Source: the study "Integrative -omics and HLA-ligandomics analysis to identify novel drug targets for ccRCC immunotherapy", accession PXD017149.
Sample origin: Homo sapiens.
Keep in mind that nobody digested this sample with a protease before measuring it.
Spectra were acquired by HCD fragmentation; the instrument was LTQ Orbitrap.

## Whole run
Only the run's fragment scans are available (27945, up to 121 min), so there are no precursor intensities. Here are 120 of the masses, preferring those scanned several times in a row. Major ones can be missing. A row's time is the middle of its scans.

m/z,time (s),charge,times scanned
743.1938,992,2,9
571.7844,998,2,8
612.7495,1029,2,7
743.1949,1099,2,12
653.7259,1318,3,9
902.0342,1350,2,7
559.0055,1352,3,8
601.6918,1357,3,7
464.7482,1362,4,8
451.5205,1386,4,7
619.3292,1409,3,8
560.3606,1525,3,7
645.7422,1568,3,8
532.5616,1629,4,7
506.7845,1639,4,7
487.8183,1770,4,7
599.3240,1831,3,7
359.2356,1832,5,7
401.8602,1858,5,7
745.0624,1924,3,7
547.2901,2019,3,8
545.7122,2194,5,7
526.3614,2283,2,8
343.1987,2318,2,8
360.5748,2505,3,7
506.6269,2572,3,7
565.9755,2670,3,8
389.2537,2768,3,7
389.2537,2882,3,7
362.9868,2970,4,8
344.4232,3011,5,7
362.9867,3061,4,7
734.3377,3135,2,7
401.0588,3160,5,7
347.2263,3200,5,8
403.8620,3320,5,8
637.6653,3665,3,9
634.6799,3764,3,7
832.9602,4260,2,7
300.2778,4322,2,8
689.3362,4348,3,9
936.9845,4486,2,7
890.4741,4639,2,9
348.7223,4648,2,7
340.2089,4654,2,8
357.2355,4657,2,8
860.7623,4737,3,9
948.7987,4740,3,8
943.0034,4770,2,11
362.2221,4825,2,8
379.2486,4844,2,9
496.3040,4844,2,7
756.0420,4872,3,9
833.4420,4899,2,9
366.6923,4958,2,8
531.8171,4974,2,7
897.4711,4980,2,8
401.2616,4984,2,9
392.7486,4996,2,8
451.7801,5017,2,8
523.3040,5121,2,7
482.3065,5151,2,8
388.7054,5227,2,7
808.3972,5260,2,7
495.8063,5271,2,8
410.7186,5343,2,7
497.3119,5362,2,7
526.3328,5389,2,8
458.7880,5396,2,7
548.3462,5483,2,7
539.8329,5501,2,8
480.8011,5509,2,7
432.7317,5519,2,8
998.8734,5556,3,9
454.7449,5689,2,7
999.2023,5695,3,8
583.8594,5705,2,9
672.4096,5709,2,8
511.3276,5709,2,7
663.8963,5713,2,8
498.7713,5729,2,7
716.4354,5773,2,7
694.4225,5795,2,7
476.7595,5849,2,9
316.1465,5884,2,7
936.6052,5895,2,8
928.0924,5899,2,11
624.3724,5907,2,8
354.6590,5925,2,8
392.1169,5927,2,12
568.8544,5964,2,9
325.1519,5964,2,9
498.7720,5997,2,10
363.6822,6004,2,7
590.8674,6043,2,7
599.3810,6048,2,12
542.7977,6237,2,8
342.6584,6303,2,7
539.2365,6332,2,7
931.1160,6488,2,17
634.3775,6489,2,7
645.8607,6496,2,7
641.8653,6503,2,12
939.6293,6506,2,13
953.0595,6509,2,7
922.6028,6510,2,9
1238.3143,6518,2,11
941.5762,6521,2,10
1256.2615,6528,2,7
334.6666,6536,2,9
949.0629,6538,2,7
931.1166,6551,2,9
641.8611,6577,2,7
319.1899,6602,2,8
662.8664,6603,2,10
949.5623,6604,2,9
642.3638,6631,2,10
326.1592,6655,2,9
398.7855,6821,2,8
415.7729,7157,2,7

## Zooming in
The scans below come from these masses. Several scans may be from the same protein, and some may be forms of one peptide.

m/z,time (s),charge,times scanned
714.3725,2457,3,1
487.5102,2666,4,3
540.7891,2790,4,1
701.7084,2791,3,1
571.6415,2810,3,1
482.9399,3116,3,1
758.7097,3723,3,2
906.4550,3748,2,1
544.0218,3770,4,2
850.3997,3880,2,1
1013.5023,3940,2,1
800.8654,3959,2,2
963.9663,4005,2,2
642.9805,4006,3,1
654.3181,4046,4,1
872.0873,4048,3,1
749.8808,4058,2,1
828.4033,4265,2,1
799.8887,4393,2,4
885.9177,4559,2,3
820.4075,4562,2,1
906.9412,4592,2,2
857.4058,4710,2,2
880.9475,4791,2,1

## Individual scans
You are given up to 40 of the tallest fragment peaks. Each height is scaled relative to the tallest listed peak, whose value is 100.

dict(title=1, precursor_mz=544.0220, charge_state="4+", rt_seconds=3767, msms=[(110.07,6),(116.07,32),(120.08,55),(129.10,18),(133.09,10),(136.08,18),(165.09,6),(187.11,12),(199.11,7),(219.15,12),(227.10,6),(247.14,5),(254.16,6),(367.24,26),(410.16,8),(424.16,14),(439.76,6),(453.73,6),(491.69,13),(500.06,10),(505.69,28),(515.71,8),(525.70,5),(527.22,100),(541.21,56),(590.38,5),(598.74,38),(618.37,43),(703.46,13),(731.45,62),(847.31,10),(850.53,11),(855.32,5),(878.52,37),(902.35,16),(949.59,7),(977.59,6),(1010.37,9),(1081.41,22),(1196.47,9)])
Labelled peaks: 116.07 [y1], 187.11 [y2], 1196.47 [y11], 598.74 [y11²⁺], 254.16 [b2], 367.24 [b3], 618.37 [b6], 731.45 [b7], 878.52 [b8], 439.76 [b8²⁺], 977.59 [b9], 1081.41 [y10-H2O], 541.21 [y10-H2O²⁺], 590.38 [a6], 703.46 [a7], 850.53 [a8], 949.59 [a9], 199.11 [int(PE-CO)], 219.15 [int(FV-CO)], 227.10 [int(PE)], 247.14 [int(FV)], 110.07 [imm(H)], 120.08 [imm(F)], 136.08 [imm(Y)]
Match: RPIPPGLFVPECDAHGHYAP
Confidence in the match: probable

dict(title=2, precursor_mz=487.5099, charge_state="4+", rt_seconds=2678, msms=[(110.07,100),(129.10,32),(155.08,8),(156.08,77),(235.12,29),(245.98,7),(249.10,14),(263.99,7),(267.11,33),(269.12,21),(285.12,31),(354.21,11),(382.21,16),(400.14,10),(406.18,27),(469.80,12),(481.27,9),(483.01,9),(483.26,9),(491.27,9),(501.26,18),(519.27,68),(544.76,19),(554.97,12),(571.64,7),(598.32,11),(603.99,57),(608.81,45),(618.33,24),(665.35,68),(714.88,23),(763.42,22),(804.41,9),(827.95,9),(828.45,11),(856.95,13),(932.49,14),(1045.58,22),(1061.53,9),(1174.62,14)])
Labelled peaks: 156.08 [y1], 285.12 [y2], 400.14 [y3], 544.76 [y9²⁺], 608.81 [y10²⁺], 665.35 [y11²⁺], 714.88 [y12²⁺], 828.45 [y14²⁺], 856.95 [y15²⁺], 571.64 [y15³⁺], 603.99 [y16³⁺], 235.12 [b2], 406.18 [b4], 519.27 [b5], 618.33 [b6], 554.97 [b15³⁺], 267.11 [y2-H2O], 501.26 [b5-H2O], 491.27 [a5], 483.01 [parent-H2O⁴⁺], 483.26 [parent-NH3⁴⁺], 155.08 [int(PG)], 269.12 [int(PGN)], 382.21 [int(PGNL)], 481.27 [int(PGNLV)], 110.07 [imm(H)]
Match: HPGNLVIKQRFSGIDEH
Confidence in the match: confident

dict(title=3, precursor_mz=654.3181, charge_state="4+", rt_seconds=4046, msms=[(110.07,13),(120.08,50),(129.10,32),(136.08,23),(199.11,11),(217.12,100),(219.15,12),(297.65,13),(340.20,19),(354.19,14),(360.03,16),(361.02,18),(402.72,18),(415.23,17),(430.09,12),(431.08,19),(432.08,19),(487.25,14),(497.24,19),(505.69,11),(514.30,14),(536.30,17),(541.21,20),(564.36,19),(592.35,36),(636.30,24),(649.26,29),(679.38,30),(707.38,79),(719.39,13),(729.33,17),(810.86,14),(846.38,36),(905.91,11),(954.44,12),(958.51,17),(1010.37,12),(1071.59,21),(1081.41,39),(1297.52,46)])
Labelled peaks: 217.12 [y2], 1297.52 [y12], 649.26 [y12²⁺], 905.91 [y17²⁺], 954.44 [y18²⁺], 497.24 [b4], 297.65 [b5²⁺], 707.38 [b6], 354.19 [b6²⁺], 402.72 [b7²⁺], 958.51 [b9], 1071.59 [b10], 536.30 [b10²⁺], 199.11 [y2-H2O], 679.38 [a6], 415.23 [int(PGLF)], 514.30 [int(PGLFV)], 592.35 [int(PQRPI)], 110.07 [imm(H)], 120.08 [imm(F)], 136.08 [imm(Y)]
Match: DPQRPIPPGLFVPECDAHGHYAPT
Confidence in the match: probable

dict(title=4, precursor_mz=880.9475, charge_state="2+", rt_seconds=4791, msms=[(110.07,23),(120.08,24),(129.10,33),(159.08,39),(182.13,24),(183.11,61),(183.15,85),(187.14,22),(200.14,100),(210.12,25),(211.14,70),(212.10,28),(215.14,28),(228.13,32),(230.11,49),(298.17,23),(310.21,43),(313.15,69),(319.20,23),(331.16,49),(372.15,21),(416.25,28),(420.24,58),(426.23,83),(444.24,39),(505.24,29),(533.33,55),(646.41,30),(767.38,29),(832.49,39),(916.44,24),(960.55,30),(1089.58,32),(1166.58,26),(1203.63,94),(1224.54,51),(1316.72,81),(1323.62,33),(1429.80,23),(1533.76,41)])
Labelled peaks: 505.24 [y4], 1224.54 [y10], 1323.62 [y11], 1533.76 [y13], 767.38 [y13²⁺], 228.13 [b2], 210.12 [b2-H2O], 200.14 [a2], 310.21 [int(VPI)], 110.07 [imm(H)], 120.08 [imm(F)]
Match: QVPIVFENTDLHSYV
Confidence in the match: probable
Apparently also in the isolation window: TGATLINEQWLLTTAK, 2+, precursor 880.48. Ions: 159.08 [b2], 230.11 [b3], 319.20 [y3], 331.16 [b4], 420.24 [y4], 444.24 [b5], 533.33 [y5], 646.41 [y6], 832.49 [y7], 960.55 [y8], 1203.63 [y10], 1316.72 [y11], 1429.80 [y12]

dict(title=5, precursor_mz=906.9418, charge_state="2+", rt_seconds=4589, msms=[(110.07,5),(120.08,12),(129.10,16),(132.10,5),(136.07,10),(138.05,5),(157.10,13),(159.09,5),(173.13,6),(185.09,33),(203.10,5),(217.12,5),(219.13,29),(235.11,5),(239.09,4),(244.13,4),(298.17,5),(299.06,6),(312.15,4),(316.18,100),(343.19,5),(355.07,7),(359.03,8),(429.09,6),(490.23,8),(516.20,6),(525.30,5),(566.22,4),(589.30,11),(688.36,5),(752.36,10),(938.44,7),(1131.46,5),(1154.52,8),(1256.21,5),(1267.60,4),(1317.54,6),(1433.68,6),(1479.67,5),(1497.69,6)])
Labelled peaks: 132.10 [y1], 219.13 [y2], 316.18 [y3], 343.19 [b3], 490.23 [b4], 589.30 [b5], 752.36 [b6], 938.44 [b7], 1154.52 [b9], 1267.60 [b10], 1497.69 [b12], 298.17 [y3-H2O], 525.30 [b5-CH4SO], 688.36 [b6-CH4SO], 1433.68 [b12-CH4SO], 1479.67 [b12-H2O], 157.10 [int(PS-CO)], 185.09 [int(PS)], 244.13 [int(DK)], 566.22 [int(YWTD)], 136.07 [imm(Y)], 159.09 [imm(W)]
Match: VDKM[Oxidation]VYWTDITEPSI
Confidence in the match: confident

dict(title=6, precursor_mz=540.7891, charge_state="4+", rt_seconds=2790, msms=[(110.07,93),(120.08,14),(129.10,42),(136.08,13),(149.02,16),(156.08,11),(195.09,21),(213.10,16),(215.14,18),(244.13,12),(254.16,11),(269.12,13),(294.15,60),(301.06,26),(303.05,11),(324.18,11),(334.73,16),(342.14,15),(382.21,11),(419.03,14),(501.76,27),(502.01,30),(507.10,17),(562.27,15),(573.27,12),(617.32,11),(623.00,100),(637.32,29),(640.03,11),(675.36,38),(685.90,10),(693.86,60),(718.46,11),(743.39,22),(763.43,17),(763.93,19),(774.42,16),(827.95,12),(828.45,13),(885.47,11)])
Labelled peaks: 213.10 [y2], 342.14 [y3], 573.27 [y10²⁺], 637.32 [y11²⁺], 693.86 [y12²⁺], 743.39 [y13²⁺], 885.47 [y16²⁺], 623.00 [y17³⁺], 501.76 [y18⁴⁺], 294.15 [b3], 562.27 [b6], 675.36 [b7], 774.42 [b8], 195.09 [y2-H2O], 129.10 [a2], 269.12 [int(PGN)], 382.21 [int(PGNL)], 110.07 [imm(H)], 120.08 [imm(F)], 502.01 [y18⁴⁺+i]
Match: VGHPGNLVIKQRFSGIDEHG
Confidence in the match: probable

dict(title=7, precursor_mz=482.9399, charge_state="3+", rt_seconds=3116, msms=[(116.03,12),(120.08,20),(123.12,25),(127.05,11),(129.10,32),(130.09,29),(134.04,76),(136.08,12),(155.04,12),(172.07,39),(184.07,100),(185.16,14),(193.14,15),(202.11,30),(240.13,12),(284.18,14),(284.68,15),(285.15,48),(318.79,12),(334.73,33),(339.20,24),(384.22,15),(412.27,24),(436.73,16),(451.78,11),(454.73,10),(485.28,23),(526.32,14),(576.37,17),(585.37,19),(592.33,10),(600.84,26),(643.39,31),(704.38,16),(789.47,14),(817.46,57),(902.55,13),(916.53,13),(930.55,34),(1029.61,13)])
Labelled peaks: 134.04 [y1], 172.07 [b2], 285.15 [b3], 384.22 [b4], 600.84 [b11²⁺], 116.03 [y1-H2O], 155.04 [b2-NH3], 592.33 [b11-NH3²⁺], 120.08 [imm(F)]
Match: GNLVIKQRFSGID
Confidence in the match: probable

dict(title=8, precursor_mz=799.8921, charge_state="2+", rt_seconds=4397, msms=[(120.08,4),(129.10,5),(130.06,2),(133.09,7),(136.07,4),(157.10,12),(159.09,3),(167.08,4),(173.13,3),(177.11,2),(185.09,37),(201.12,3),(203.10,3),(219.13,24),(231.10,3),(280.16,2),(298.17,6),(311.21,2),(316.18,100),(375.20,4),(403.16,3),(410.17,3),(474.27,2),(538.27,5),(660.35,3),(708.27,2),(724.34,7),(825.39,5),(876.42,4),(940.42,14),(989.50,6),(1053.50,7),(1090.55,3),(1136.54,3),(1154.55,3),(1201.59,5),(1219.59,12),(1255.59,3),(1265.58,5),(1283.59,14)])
Compared with scan 5, this peptide measures about 214.10 Da lighter. Recurring here: scan 5's y2 and y3. Shifted by that mass: that scan's b5 to 375.20 (b3 here), b6 to 538.27 (b4 here), b7 to 724.34 (b5 here), b9 to 940.42 (b7 here), b10 to 1053.50 (b8 here).
Labelled peaks: 219.13 [y2], 316.18 [y3], 375.20 [b3], 538.27 [b4], 724.34 [b5], 825.39 [b6], 940.42 [b7], 1053.50 [b8], 1154.55 [b9], 1283.59 [b10], 201.12 [y2-H2O], 298.17 [y3-H2O], 311.21 [b3-CH4SO], 474.27 [b4-CH4SO], 660.35 [b5-CH4SO], 876.42 [b7-CH4SO], 989.50 [b8-CH4SO], 1090.55 [b9-CH4SO], 1136.54 [b9-H2O], 1219.59 [b10-CH4SO], 1265.58 [b10-H2O], 1255.59 [a10], 157.10 [int(PS-CO)], 167.08 [int(PS-H2O)], 185.09 [int(PS)], 203.10 [int(TE-CO)], 231.10 [int(TE)], 403.16 [int(WTD)], 410.17 [int(M[Oxidation]VY)], 136.07 [imm(Y)], 159.09 [imm(W)]
Match: KM[Oxidation]VYWTDITEPSI
Confidence in the match: confident

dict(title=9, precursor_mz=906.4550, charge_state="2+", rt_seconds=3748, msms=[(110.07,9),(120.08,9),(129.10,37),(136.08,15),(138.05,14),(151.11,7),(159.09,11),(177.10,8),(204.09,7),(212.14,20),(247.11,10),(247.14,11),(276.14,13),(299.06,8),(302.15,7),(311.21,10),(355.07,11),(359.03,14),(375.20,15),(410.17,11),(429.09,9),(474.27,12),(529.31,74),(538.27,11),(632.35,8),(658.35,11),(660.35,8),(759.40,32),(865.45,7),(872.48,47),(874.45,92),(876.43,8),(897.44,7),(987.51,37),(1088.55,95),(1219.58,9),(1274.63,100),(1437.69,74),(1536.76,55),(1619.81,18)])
Against scan 8, this peptide measures about 213.13 Da heavier. Shared peaks include scan 8's b3 and b4. Shifted by that mass: that scan's y3 to 529.31 (y5 here).
Labelled peaks: 529.31 [y5], 658.35 [y6], 759.40 [y7], 872.48 [y8], 987.51 [y9], 1088.55 [y10], 1274.63 [y11], 1437.69 [y12], 1536.76 [y13], 276.14 [b2], 375.20 [b3], 538.27 [b4], 1619.81 [y14-CH4SO], 212.14 [b2-CH4SO], 311.21 [b3-CH4SO], 474.27 [b4-CH4SO], 660.35 [b5-CH4SO], 874.45 [parent-CH4SO²⁺], 897.44 [parent-H2O²⁺], 247.11 [int(M[Oxidation]V)], 410.17 [int(M[Oxidation]VY)], 136.08 [imm(Y)], 159.09 [imm(W)]
Match: KM[Oxidation]VYWTDITEPSIGR
Confidence in the match: confident

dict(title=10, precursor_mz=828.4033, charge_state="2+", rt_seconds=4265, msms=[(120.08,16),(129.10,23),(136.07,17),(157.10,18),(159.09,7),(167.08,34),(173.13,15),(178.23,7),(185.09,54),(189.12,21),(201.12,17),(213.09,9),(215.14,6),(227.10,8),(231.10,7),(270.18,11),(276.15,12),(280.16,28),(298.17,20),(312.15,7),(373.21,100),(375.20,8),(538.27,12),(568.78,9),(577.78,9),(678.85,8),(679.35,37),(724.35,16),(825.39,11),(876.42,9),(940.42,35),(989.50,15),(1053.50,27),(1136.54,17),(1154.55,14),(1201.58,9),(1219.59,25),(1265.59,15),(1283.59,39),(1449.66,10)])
Compared with scan 8, the neutral mass is about 57.02 Da heavier. Recurring here: that scan's b3, b4, b5, b6, b7, b8, b9 and b10. Moved by the same mass: that scan's y2 to 276.15 (y3 here), y3 to 373.21 (y4 here).
Labelled peaks: 189.12 [y2], 276.15 [y3], 373.21 [y4], 375.20 [b3], 538.27 [b4], 724.35 [b5], 825.39 [b6], 940.42 [b7], 1053.50 [b8], 1154.55 [b9], 577.78 [b9²⁺], 1283.59 [b10], 876.42 [b7-CH4SO], 989.50 [b8-CH4SO], 1136.54 [b9-H2O], 568.78 [b9-H2O²⁺], 1219.59 [b10-CH4SO], 1265.59 [b10-H2O], 1449.66 [b12-H2O], 157.10 [int(PS-CO)], 167.08 [int(PS-H2O)], 173.13 [int(SI-CO)], 185.09 [int(PS)], 201.12 [int(SI)], 213.09 [int(TE-H2O)], 215.14 [int(IT)], 227.10 [int(EP)], 231.10 [int(TE)], 280.16 [int(PSI-H2O)], 298.17 [int(PSI)], 136.07 [imm(Y)], 159.09 [imm(W)]
Match: KM[Oxidation]VYWTDITEPSIG
Confidence in the match: confident

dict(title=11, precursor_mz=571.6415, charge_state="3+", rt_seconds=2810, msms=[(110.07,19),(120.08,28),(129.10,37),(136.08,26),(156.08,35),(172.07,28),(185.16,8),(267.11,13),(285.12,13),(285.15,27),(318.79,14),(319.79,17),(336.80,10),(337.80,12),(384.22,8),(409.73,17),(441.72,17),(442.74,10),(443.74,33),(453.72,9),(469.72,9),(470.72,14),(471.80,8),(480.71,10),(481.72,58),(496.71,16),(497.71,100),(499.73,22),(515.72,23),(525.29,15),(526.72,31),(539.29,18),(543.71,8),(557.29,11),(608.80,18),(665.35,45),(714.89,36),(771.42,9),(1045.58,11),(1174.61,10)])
Against scan 2, this peptide measures about 234.11 Da lighter. The peaks in common include scan 2's y1, y2, y10²⁺, y11²⁺ and y12²⁺. Moved by the same mass: that scan's b4 to 172.07 (b2 here), b5 to 285.15 (b3 here), b6 to 384.22 (b4 here).
Labelled peaks: 156.08 [y1], 285.12 [y2], 608.80 [y10²⁺], 665.35 [y11²⁺], 714.89 [y12²⁺], 771.42 [y13²⁺], 172.07 [b2], 285.15 [b3], 384.22 [b4], 267.11 [y2-H2O], 110.07 [imm(H)], 120.08 [imm(F)]
Match: GNLVIKQRFSGIDEH
Confidence in the match: probable

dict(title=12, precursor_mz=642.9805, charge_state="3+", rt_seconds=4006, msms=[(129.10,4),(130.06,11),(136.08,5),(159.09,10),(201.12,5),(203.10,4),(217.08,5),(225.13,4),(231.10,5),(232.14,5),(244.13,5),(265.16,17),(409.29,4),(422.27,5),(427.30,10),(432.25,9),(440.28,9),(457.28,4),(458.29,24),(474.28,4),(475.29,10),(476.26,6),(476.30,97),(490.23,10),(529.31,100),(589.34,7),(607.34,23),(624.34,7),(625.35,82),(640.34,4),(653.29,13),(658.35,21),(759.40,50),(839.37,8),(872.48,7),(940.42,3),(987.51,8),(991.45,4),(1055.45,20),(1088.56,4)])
Relative to scan 9, this peptide measures about 115.02 Da heavier. The peaks in common include that scan's y5, y6, y7, y8, y9 and y10. Shifted by that mass: scan 9's b3 to 490.23 (b4 here), b4 to 653.29 (b5 here).
Labelled peaks: 232.14 [y2], 432.25 [y4], 529.31 [y5], 265.16 [y5²⁺], 658.35 [y6], 759.40 [y7], 872.48 [y8], 987.51 [y9], 1088.56 [y10], 244.13 [b2], 490.23 [b4], 653.29 [b5], 839.37 [b6], 940.42 [b7], 1055.45 [b8], 640.34 [y6-H2O], 991.45 [b8-CH4SO], 201.12 [int(SI)], 203.10 [int(TE-CO)], 217.08 [int(TD)], 231.10 [int(TE)], 136.08 [imm(Y)], 159.09 [imm(W)]
Match: DKM[Oxidation]VYWTDITEPSIGR
Confidence in the match: confident

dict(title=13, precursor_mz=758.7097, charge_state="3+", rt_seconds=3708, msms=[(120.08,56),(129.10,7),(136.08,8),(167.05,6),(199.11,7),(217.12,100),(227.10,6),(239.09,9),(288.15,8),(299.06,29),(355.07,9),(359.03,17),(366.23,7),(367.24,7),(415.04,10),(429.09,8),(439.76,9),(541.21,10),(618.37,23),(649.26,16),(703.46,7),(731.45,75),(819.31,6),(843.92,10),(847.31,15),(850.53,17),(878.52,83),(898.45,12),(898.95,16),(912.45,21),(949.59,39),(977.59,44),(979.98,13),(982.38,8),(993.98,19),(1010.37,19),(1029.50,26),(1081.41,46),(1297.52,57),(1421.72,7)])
Relative to scan 1, this peptide measures about 101.05 Da heavier. Shared peaks include scan 1's b3, b6, b7, b8, b8²⁺ and b9. Shifted by that mass, divided by the ion's charge: that scan's y1 to 217.12 (y2 here), y2 to 288.15 (y3 here), y11 to 1297.52 (y12 here), y11²⁺ to 649.26 (y12²⁺ here).
Labelled peaks: 217.12 [y2], 288.15 [y3], 1297.52 [y12], 649.26 [y12²⁺], 367.24 [b3], 618.37 [b6], 731.45 [b7], 366.23 [b7²⁺], 878.52 [b8], 439.76 [b8²⁺], 977.59 [b9], 1421.72 [b13], 843.92 [b16²⁺], 912.45 [b17²⁺], 993.98 [b18²⁺], 1029.50 [b19²⁺], 199.11 [y2-H2O], 703.46 [a7], 850.53 [a8], 949.59 [a9], 227.10 [int(PE)], 120.08 [imm(F)], 136.08 [imm(Y)]
Match: RPIPPGLFVPECDAHGHYAPT
Confidence in the match: confident

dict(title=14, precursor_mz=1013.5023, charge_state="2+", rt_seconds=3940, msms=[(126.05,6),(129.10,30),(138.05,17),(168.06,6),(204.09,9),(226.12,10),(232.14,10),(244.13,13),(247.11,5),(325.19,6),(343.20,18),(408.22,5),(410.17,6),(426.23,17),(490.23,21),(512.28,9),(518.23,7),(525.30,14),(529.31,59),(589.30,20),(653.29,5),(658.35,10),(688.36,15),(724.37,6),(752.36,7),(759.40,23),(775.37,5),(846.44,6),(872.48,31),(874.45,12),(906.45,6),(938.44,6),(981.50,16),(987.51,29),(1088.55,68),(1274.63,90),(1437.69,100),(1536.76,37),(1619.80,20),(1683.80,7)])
Compared with scan 12, this peptide measures about 99.07 Da heavier. The peaks in common include scan 12's y2, y5, y6, y7, y8, y9 and y10. Shifted by that mass: that scan's b2 to 343.20 (b3 here), b4 to 589.30 (b5 here), b5 to 752.36 (b6 here), b6 to 938.44 (b7 here).
Labelled peaks: 232.14 [y2], 529.31 [y5], 658.35 [y6], 759.40 [y7], 872.48 [y8], 987.51 [y9], 1088.55 [y10], 1274.63 [y11], 1437.69 [y12], 1536.76 [y13], 1683.80 [y14], 906.45 [y15²⁺], 343.20 [b3], 490.23 [b4], 589.30 [b5], 752.36 [b6], 938.44 [b7], 512.28 [y5-NH3], 1619.80 [y14-CH4SO], 874.45 [y15-CH4SO²⁺], 325.19 [b3-H2O], 426.23 [b4-CH4SO], 525.30 [b5-CH4SO], 688.36 [b6-CH4SO], 724.37 [a6], 981.50 [parent-CH4SO²⁺], 244.13 [int(DK)], 247.11 [int(M[Oxidation]V)], 410.17 [int(M[Oxidation]VY)]
Match: VDKM[Oxidation]VYWTDITEPSIGR
Confidence in the match: confident

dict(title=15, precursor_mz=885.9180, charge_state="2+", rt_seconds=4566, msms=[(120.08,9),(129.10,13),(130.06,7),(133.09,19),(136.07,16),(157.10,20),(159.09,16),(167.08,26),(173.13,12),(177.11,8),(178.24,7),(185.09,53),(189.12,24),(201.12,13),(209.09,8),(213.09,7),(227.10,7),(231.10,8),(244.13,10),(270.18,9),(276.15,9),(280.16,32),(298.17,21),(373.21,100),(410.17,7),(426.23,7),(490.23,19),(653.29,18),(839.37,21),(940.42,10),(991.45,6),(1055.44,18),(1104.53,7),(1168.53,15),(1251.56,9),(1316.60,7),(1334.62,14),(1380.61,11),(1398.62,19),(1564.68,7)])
Compared with scan 10, this peptide measures about 115.03 Da heavier. Shared peaks include that scan's y2, y3 and y4. Moved by the same mass: that scan's b3 to 490.23 (b4 here), b4 to 653.29 (b5 here), b5 to 839.37 (b6 here), b6 to 940.42 (b7 here), b7 to 1055.44 (b8 here).
Labelled peaks: 189.12 [y2], 276.15 [y3], 373.21 [y4], 244.13 [b2], 490.23 [b4], 653.29 [b5], 839.37 [b6], 940.42 [b7], 1055.44 [b8], 1168.53 [b9], 1398.62 [b11], 227.10 [b2-NH3], 426.23 [b4-CH4SO], 991.45 [b8-CH4SO], 1104.53 [b9-CH4SO], 1251.56 [b10-H2O], 1334.62 [b11-CH4SO], 1380.61 [b11-H2O], 1564.68 [b13-H2O], 157.10 [int(PS-CO)], 167.08 [int(PS-H2O)], 173.13 [int(SI-CO)], 185.09 [int(PS)], 201.12 [int(SI)], 213.09 [int(TE-H2O)], 231.10 [int(TE)], 280.16 [int(PSI-H2O)], 298.17 [int(PSI)], 410.17 [int(M[Oxidation]VY)], 136.07 [imm(Y)], 159.09 [imm(W)]
Match: DKM[Oxidation]VYWTDITEPSIG
Confidence in the match: confident

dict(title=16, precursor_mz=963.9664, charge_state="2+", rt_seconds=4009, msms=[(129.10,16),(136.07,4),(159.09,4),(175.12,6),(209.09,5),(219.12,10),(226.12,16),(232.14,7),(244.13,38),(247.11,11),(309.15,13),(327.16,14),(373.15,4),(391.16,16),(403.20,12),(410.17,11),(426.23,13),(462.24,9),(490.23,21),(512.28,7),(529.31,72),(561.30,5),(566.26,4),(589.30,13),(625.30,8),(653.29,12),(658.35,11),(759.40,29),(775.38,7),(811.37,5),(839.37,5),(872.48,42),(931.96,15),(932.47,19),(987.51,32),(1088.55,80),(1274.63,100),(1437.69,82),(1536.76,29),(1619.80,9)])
The same neutral mass as scan 12, in a different charge state and at about the same time. The peaks in common include that scan's b6, y2, y5, y6, y7, y8, y9 and y10.
Labelled peaks: 175.12 [y1], 232.14 [y2], 529.31 [y5], 658.35 [y6], 759.40 [y7], 872.48 [y8], 987.51 [y9], 1088.55 [y10], 1274.63 [y11], 1437.69 [y12], 1536.76 [y13], 244.13 [b2], 391.16 [b3], 490.23 [b4], 653.29 [b5], 839.37 [b6], 512.28 [y5-NH3], 1619.80 [y14-CH4SO], 226.12 [b2-H2O], 327.16 [b3-CH4SO], 373.15 [b3-H2O], 426.23 [b4-CH4SO], 589.30 [b5-CH4SO], 775.38 [b6-CH4SO], 462.24 [a4], 625.30 [a5], 811.37 [a6], 931.96 [parent-CH4SO²⁺], 219.12 [int(M[Oxidation]V-CO)], 247.11 [int(M[Oxidation]V)], 410.17 [int(M[Oxidation]VY)], 136.07 [imm(Y)], 159.09 [imm(W)], 932.47 [parent-CH4SO²⁺+i]
Match: DKM[Oxidation]VYWTDITEPSIGR
Confidence in the match: confident

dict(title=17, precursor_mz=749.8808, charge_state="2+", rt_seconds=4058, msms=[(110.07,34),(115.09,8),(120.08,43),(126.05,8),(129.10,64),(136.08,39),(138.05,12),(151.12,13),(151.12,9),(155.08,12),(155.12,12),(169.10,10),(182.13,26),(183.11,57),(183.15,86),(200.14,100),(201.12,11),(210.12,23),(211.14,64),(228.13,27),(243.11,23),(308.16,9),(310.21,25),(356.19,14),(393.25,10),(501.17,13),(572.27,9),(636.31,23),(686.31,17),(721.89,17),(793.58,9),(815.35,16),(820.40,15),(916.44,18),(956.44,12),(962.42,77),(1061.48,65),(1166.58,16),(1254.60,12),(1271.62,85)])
Relative to scan 4, the neutral mass is about 262.13 Da lighter. Shared peaks include that scan's b2. Shifted by that mass, divided by the ion's charge: that scan's y4 to 243.11 (y2 here), y10 to 962.42 (y8 here), y11 to 1061.48 (y9 here), y13 to 1271.62 (y11 here), y13²⁺ to 636.31 (y11²⁺ here).
Labelled peaks: 243.11 [y2], 356.19 [y3], 572.27 [y5], 686.31 [y6], 815.35 [y7], 962.42 [y8], 1061.48 [y9], 1271.62 [y11], 636.31 [y11²⁺], 228.13 [b2], 1254.60 [y11-NH3], 210.12 [b2-H2O], 308.16 [b3-NH3], 200.14 [a2], 183.15 [int(PI-CO)], 211.14 [int(PI)], 310.21 [int(VPI)], 110.07 [imm(H)], 120.08 [imm(F)]
Match: QVPIVFENTDLHS
Confidence in the match: confident

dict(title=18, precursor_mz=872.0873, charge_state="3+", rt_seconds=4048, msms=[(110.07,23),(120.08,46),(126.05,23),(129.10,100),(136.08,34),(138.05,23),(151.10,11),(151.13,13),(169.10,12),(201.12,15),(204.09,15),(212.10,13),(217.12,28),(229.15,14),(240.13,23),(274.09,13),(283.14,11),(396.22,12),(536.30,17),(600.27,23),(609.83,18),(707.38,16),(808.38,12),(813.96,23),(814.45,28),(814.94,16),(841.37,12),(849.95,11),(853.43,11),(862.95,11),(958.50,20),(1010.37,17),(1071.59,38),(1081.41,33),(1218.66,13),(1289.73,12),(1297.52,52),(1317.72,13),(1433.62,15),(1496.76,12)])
Same neutral mass as scan 3, in a different charge state and at about the same time. Shared peaks include that scan's b6, b9, b10, b10²⁺, y2 and y12.
Labelled peaks: 217.12 [y2], 1297.52 [y12], 707.38 [b6], 958.50 [b9], 1071.59 [b10], 536.30 [b10²⁺], 1218.66 [b11], 609.83 [b11²⁺], 1317.72 [b12], 1289.73 [a12], 110.07 [imm(H)], 120.08 [imm(F)], 136.08 [imm(Y)]
Match: DPQRPIPPGLFVPECDAHGHYAPT
Confidence in the match: probable

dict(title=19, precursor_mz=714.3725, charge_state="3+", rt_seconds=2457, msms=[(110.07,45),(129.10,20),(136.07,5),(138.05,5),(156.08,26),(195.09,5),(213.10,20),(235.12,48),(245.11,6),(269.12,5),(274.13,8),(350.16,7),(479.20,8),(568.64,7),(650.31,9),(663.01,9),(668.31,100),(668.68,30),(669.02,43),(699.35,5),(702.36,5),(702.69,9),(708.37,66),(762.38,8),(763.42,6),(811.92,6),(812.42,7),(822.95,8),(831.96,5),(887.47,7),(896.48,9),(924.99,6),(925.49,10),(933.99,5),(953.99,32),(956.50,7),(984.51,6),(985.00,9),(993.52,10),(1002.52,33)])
Relative to scan 2, this peptide measures about 194.09 Da heavier. Shared peaks include scan 2's b2 and y1. Moved by the same mass, divided by the ion's charge: that scan's y2 to 479.20 (y4 here), y11²⁺ to 762.38 (y13²⁺ here), y12²⁺ to 811.92 (y14²⁺ here), y14²⁺ to 925.49 (y16²⁺ here), y15²⁺ to 953.99 (y17²⁺ here).
Labelled peaks: 156.08 [y1], 213.10 [y2], 350.16 [y3], 479.20 [y4], 762.38 [y13²⁺], 811.92 [y14²⁺], 925.49 [y16²⁺], 953.99 [y17²⁺], 1002.52 [y18²⁺], 668.68 [y18³⁺], 235.12 [b2], 831.96 [b15²⁺], 896.48 [b16²⁺], 993.52 [b18²⁺], 195.09 [y2-H2O], 274.13 [b3-H2O], 822.95 [b15-H2O²⁺], 887.47 [b16-H2O²⁺], 956.50 [b17-NH3²⁺], 984.51 [b18-H2O²⁺], 985.00 [b18-NH3²⁺], 708.37 [parent-H2O³⁺], 269.12 [int(PGN)], 110.07 [imm(H)], 669.02 [y18³⁺+i], 812.42 [y14²⁺+i]
Match: HPGNLVIKQRFSGIDEHGH
Confidence in the match: confident

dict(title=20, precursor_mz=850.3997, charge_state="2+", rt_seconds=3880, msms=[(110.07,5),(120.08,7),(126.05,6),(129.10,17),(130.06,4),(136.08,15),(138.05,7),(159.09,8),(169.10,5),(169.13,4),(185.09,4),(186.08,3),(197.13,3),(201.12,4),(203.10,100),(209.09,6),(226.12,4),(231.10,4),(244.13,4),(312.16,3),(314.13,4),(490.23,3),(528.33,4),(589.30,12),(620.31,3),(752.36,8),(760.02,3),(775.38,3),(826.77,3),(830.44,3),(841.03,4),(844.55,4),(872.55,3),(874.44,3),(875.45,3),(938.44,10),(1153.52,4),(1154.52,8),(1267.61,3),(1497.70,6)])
Relative to scan 5, the neutral mass is about 113.08 Da lighter. Recurring here: that scan's b4, b5, b6, b7, b9, b10 and b12. Shifted by that mass: that scan's y3 to 203.10 (y2 here).
Labelled peaks: 203.10 [y2], 490.23 [b4], 589.30 [b5], 752.36 [b6], 938.44 [b7], 1154.52 [b9], 1267.61 [b10], 1497.70 [b12], 185.09 [y2-H2O], 314.13 [y3-H2O], 874.44 [b7-CH4SO], 231.10 [int(TE)], 244.13 [int(DK)], 136.08 [imm(Y)], 159.09 [imm(W)], 875.45 [b7-CH4SO+i]
Match: VDKM[Oxidation]VYWTDITEPS
Confidence in the match: confident

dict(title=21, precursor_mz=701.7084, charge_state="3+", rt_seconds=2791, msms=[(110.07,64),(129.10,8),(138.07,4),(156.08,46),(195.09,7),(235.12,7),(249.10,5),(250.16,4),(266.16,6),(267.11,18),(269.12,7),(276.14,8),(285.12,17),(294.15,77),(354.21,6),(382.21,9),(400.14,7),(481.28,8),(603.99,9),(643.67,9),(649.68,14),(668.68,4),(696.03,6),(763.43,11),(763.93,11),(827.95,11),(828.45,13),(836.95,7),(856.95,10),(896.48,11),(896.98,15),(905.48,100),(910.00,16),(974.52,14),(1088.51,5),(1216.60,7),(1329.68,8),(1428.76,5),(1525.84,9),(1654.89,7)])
Compared with scan 6, this peptide measures about 57.02 Da lighter. Shared peaks include scan 6's b3. Shifted by that mass, divided by the ion's charge: scan 6's y2 to 156.08 (y1 here), y3 to 285.12 (y2 here), y16²⁺ to 856.95 (y15²⁺ here), y17³⁺ to 603.99 (y16³⁺ here).
Labelled peaks: 156.08 [y1], 285.12 [y2], 400.14 [y3], 1088.51 [y9], 1216.60 [y10], 1329.68 [y11], 1428.76 [y12], 828.45 [y14²⁺], 856.95 [y15²⁺], 905.48 [y16²⁺], 603.99 [y16³⁺], 649.68 [y17³⁺], 668.68 [y18³⁺], 294.15 [b3], 910.00 [b17²⁺], 974.52 [b18²⁺], 138.07 [y1-H2O], 267.11 [y2-H2O], 896.48 [y16-H2O²⁺], 896.98 [y16-NH3²⁺], 276.14 [b3-H2O], 129.10 [a2], 266.16 [a3], 696.03 [parent-NH3³⁺], 195.09 [int(GH)], 235.12 [int(HP)], 269.12 [int(PGN)], 382.21 [int(PGNL)], 481.28 [int(PGNLV)], 110.07 [imm(H)]
Match: VGHPGNLVIKQRFSGIDEH
Confidence in the match: confident

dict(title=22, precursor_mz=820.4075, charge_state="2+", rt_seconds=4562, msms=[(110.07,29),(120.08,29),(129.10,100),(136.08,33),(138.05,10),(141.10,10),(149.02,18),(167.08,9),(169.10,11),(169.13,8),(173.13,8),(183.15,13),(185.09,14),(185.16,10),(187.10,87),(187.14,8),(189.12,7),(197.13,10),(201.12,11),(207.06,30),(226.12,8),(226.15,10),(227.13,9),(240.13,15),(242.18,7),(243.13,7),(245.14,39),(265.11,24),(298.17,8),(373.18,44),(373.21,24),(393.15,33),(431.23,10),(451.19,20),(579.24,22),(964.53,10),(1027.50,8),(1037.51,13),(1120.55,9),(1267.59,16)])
Against scan 10, this peptide measures about 15.99 Da lighter. Recurring here: scan 10's y2 and y4. Moved by the same mass: scan 10's b8 to 1037.51, b10 to 1267.59.
Labelled peaks: 189.12 [y2], 373.21 [y4], 1037.51 [b8], 1267.59 [b10], 1120.55 [b9-H2O], 136.08 [imm(Y)]
Match: KMVYWTDITEPSIG
Confidence in the match: possible

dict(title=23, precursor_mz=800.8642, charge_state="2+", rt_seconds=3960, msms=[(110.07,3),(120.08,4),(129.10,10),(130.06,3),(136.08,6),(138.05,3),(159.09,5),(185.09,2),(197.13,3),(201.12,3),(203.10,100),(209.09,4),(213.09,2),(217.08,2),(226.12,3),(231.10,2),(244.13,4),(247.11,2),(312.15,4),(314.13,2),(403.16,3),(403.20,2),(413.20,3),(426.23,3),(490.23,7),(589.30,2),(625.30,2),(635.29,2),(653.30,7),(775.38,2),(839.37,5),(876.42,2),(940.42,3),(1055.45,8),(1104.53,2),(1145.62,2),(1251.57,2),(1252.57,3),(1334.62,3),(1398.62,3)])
Compared with scan 20, this peptide measures about 99.07 Da lighter. Shared peaks include scan 20's y2. Shifted by that mass: that scan's b5 to 490.23 (b4 here), b6 to 653.30 (b5 here), b7 to 839.37 (b6 here), b9 to 1055.45 (b8 here), b12 to 1398.62 (b11 here).
Labelled peaks: 203.10 [y2], 244.13 [b2], 490.23 [b4], 653.30 [b5], 839.37 [b6], 940.42 [b7], 1055.45 [b8], 635.29 [b10²⁺], 1398.62 [b11], 185.09 [y2-H2O], 314.13 [y3-H2O], 226.12 [b2-H2O], 426.23 [b4-CH4SO], 589.30 [b5-CH4SO], 775.38 [b6-CH4SO], 876.42 [b7-CH4SO], 1104.53 [b9-CH4SO], 1251.57 [b10-H2O], 1334.62 [b11-CH4SO], 625.30 [a5], 213.09 [int(TE-H2O)], 217.08 [int(TD)], 231.10 [int(TE)], 247.11 [int(M[Oxidation]V)], 403.16 [int(WTD)], 136.08 [imm(Y)], 159.09 [imm(W)], 1252.57 [b10-H2O+i]
Match: DKM[Oxidation]VYWTDITEPS
Confidence in the match: confident

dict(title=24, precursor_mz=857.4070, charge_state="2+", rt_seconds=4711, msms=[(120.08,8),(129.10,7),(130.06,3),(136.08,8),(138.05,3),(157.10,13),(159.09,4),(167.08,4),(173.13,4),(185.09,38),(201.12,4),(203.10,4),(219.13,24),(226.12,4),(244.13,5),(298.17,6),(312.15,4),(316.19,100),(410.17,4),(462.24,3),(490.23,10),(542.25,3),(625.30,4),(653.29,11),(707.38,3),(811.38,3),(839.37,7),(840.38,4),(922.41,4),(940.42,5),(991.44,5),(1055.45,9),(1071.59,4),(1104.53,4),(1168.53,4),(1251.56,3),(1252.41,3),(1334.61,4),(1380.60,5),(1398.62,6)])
Against scan 15, this peptide measures about 57.02 Da lighter. Recurring here: scan 15's b2, b4, b5, b6, b7, b8, b9 and b11. Shifted by that mass: that scan's y3 to 219.13 (y2 here), y4 to 316.19 (y3 here).
Labelled peaks: 219.13 [y2], 316.19 [y3], 244.13 [b2], 490.23 [b4], 653.29 [b5], 839.37 [b6], 940.42 [b7], 1055.45 [b8], 1168.53 [b9], 1398.62 [b11], 201.12 [y2-H2O], 298.17 [y3-H2O], 226.12 [b2-H2O], 922.41 [b7-H2O], 991.44 [b8-CH4SO], 1104.53 [b9-CH4SO], 1251.56 [b10-H2O], 1380.60 [b11-H2O], 462.24 [a4], 625.30 [a5], 811.38 [a6], 157.10 [int(PS-CO)], 167.08 [int(PS-H2O)], 185.09 [int(PS)], 410.17 [int(M[Oxidation]VY)], 136.08 [imm(Y)], 159.09 [imm(W)]
Match: DKM[Oxidation]VYWTDITEPSI
Confidence in the match: confident

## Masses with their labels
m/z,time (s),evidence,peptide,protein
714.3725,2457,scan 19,HPGNLVIKQRFSGIDEHGH,NID1
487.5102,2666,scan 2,HPGNLVIKQRFSGIDEH,NID1
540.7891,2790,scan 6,VGHPGNLVIKQRFSGIDEHG,NID1
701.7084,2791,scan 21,VGHPGNLVIKQRFSGIDEH,NID1
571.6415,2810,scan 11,GNLVIKQRFSGIDEH,NID1
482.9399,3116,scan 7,GNLVIKQRFSGID,NID1
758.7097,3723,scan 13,RPIPPGLFVPECDAHGHYAPT,NID1
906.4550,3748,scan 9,KM[Oxidation]VYWTDITEPSIGR,NID1
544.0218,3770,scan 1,RPIPPGLFVPECDAHGHYAP,NID1
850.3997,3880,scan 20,VDKM[Oxidation]VYWTDITEPS,NID1
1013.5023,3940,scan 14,VDKM[Oxidation]VYWTDITEPSIGR,NID1
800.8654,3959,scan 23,DKM[Oxidation]VYWTDITEPS,NID1
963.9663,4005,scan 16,DKM[Oxidation]VYWTDITEPSIGR,NID1
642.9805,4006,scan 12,DKM[Oxidation]VYWTDITEPSIGR,NID1
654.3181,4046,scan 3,DPQRPIPPGLFVPECDAHGHYAPT,NID1
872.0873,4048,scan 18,DPQRPIPPGLFVPECDAHGHYAPT,NID1
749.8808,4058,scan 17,QVPIVFENTDLHS,NID1
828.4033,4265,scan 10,KM[Oxidation]VYWTDITEPSIG,NID1
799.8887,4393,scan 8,KM[Oxidation]VYWTDITEPSI,NID1
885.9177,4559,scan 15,DKM[Oxidation]VYWTDITEPSIG,NID1
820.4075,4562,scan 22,KMVYWTDITEPSIG (uncertain),"NID1, if the peptide is right"
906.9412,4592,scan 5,VDKM[Oxidation]VYWTDITEPSI,NID1
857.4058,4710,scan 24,DKM[Oxidation]VYWTDITEPSI,NID1
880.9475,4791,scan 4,QVPIVFENTDLHSYV,NID1

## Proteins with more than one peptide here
- Scans 1, 2, 3, 4, 5, 6, 7, 8, 9, 10, 11, 12, 13, 14, 15, 16, 17, 18, 19, 20, 21, 23 and 24: 21 peptides of Nidogen-1 (NID1, P14543). These scans cover residues 448-462, 525-545, 864-887 and 988-1004 of its 1247 residues. Scan 22 may belong here too.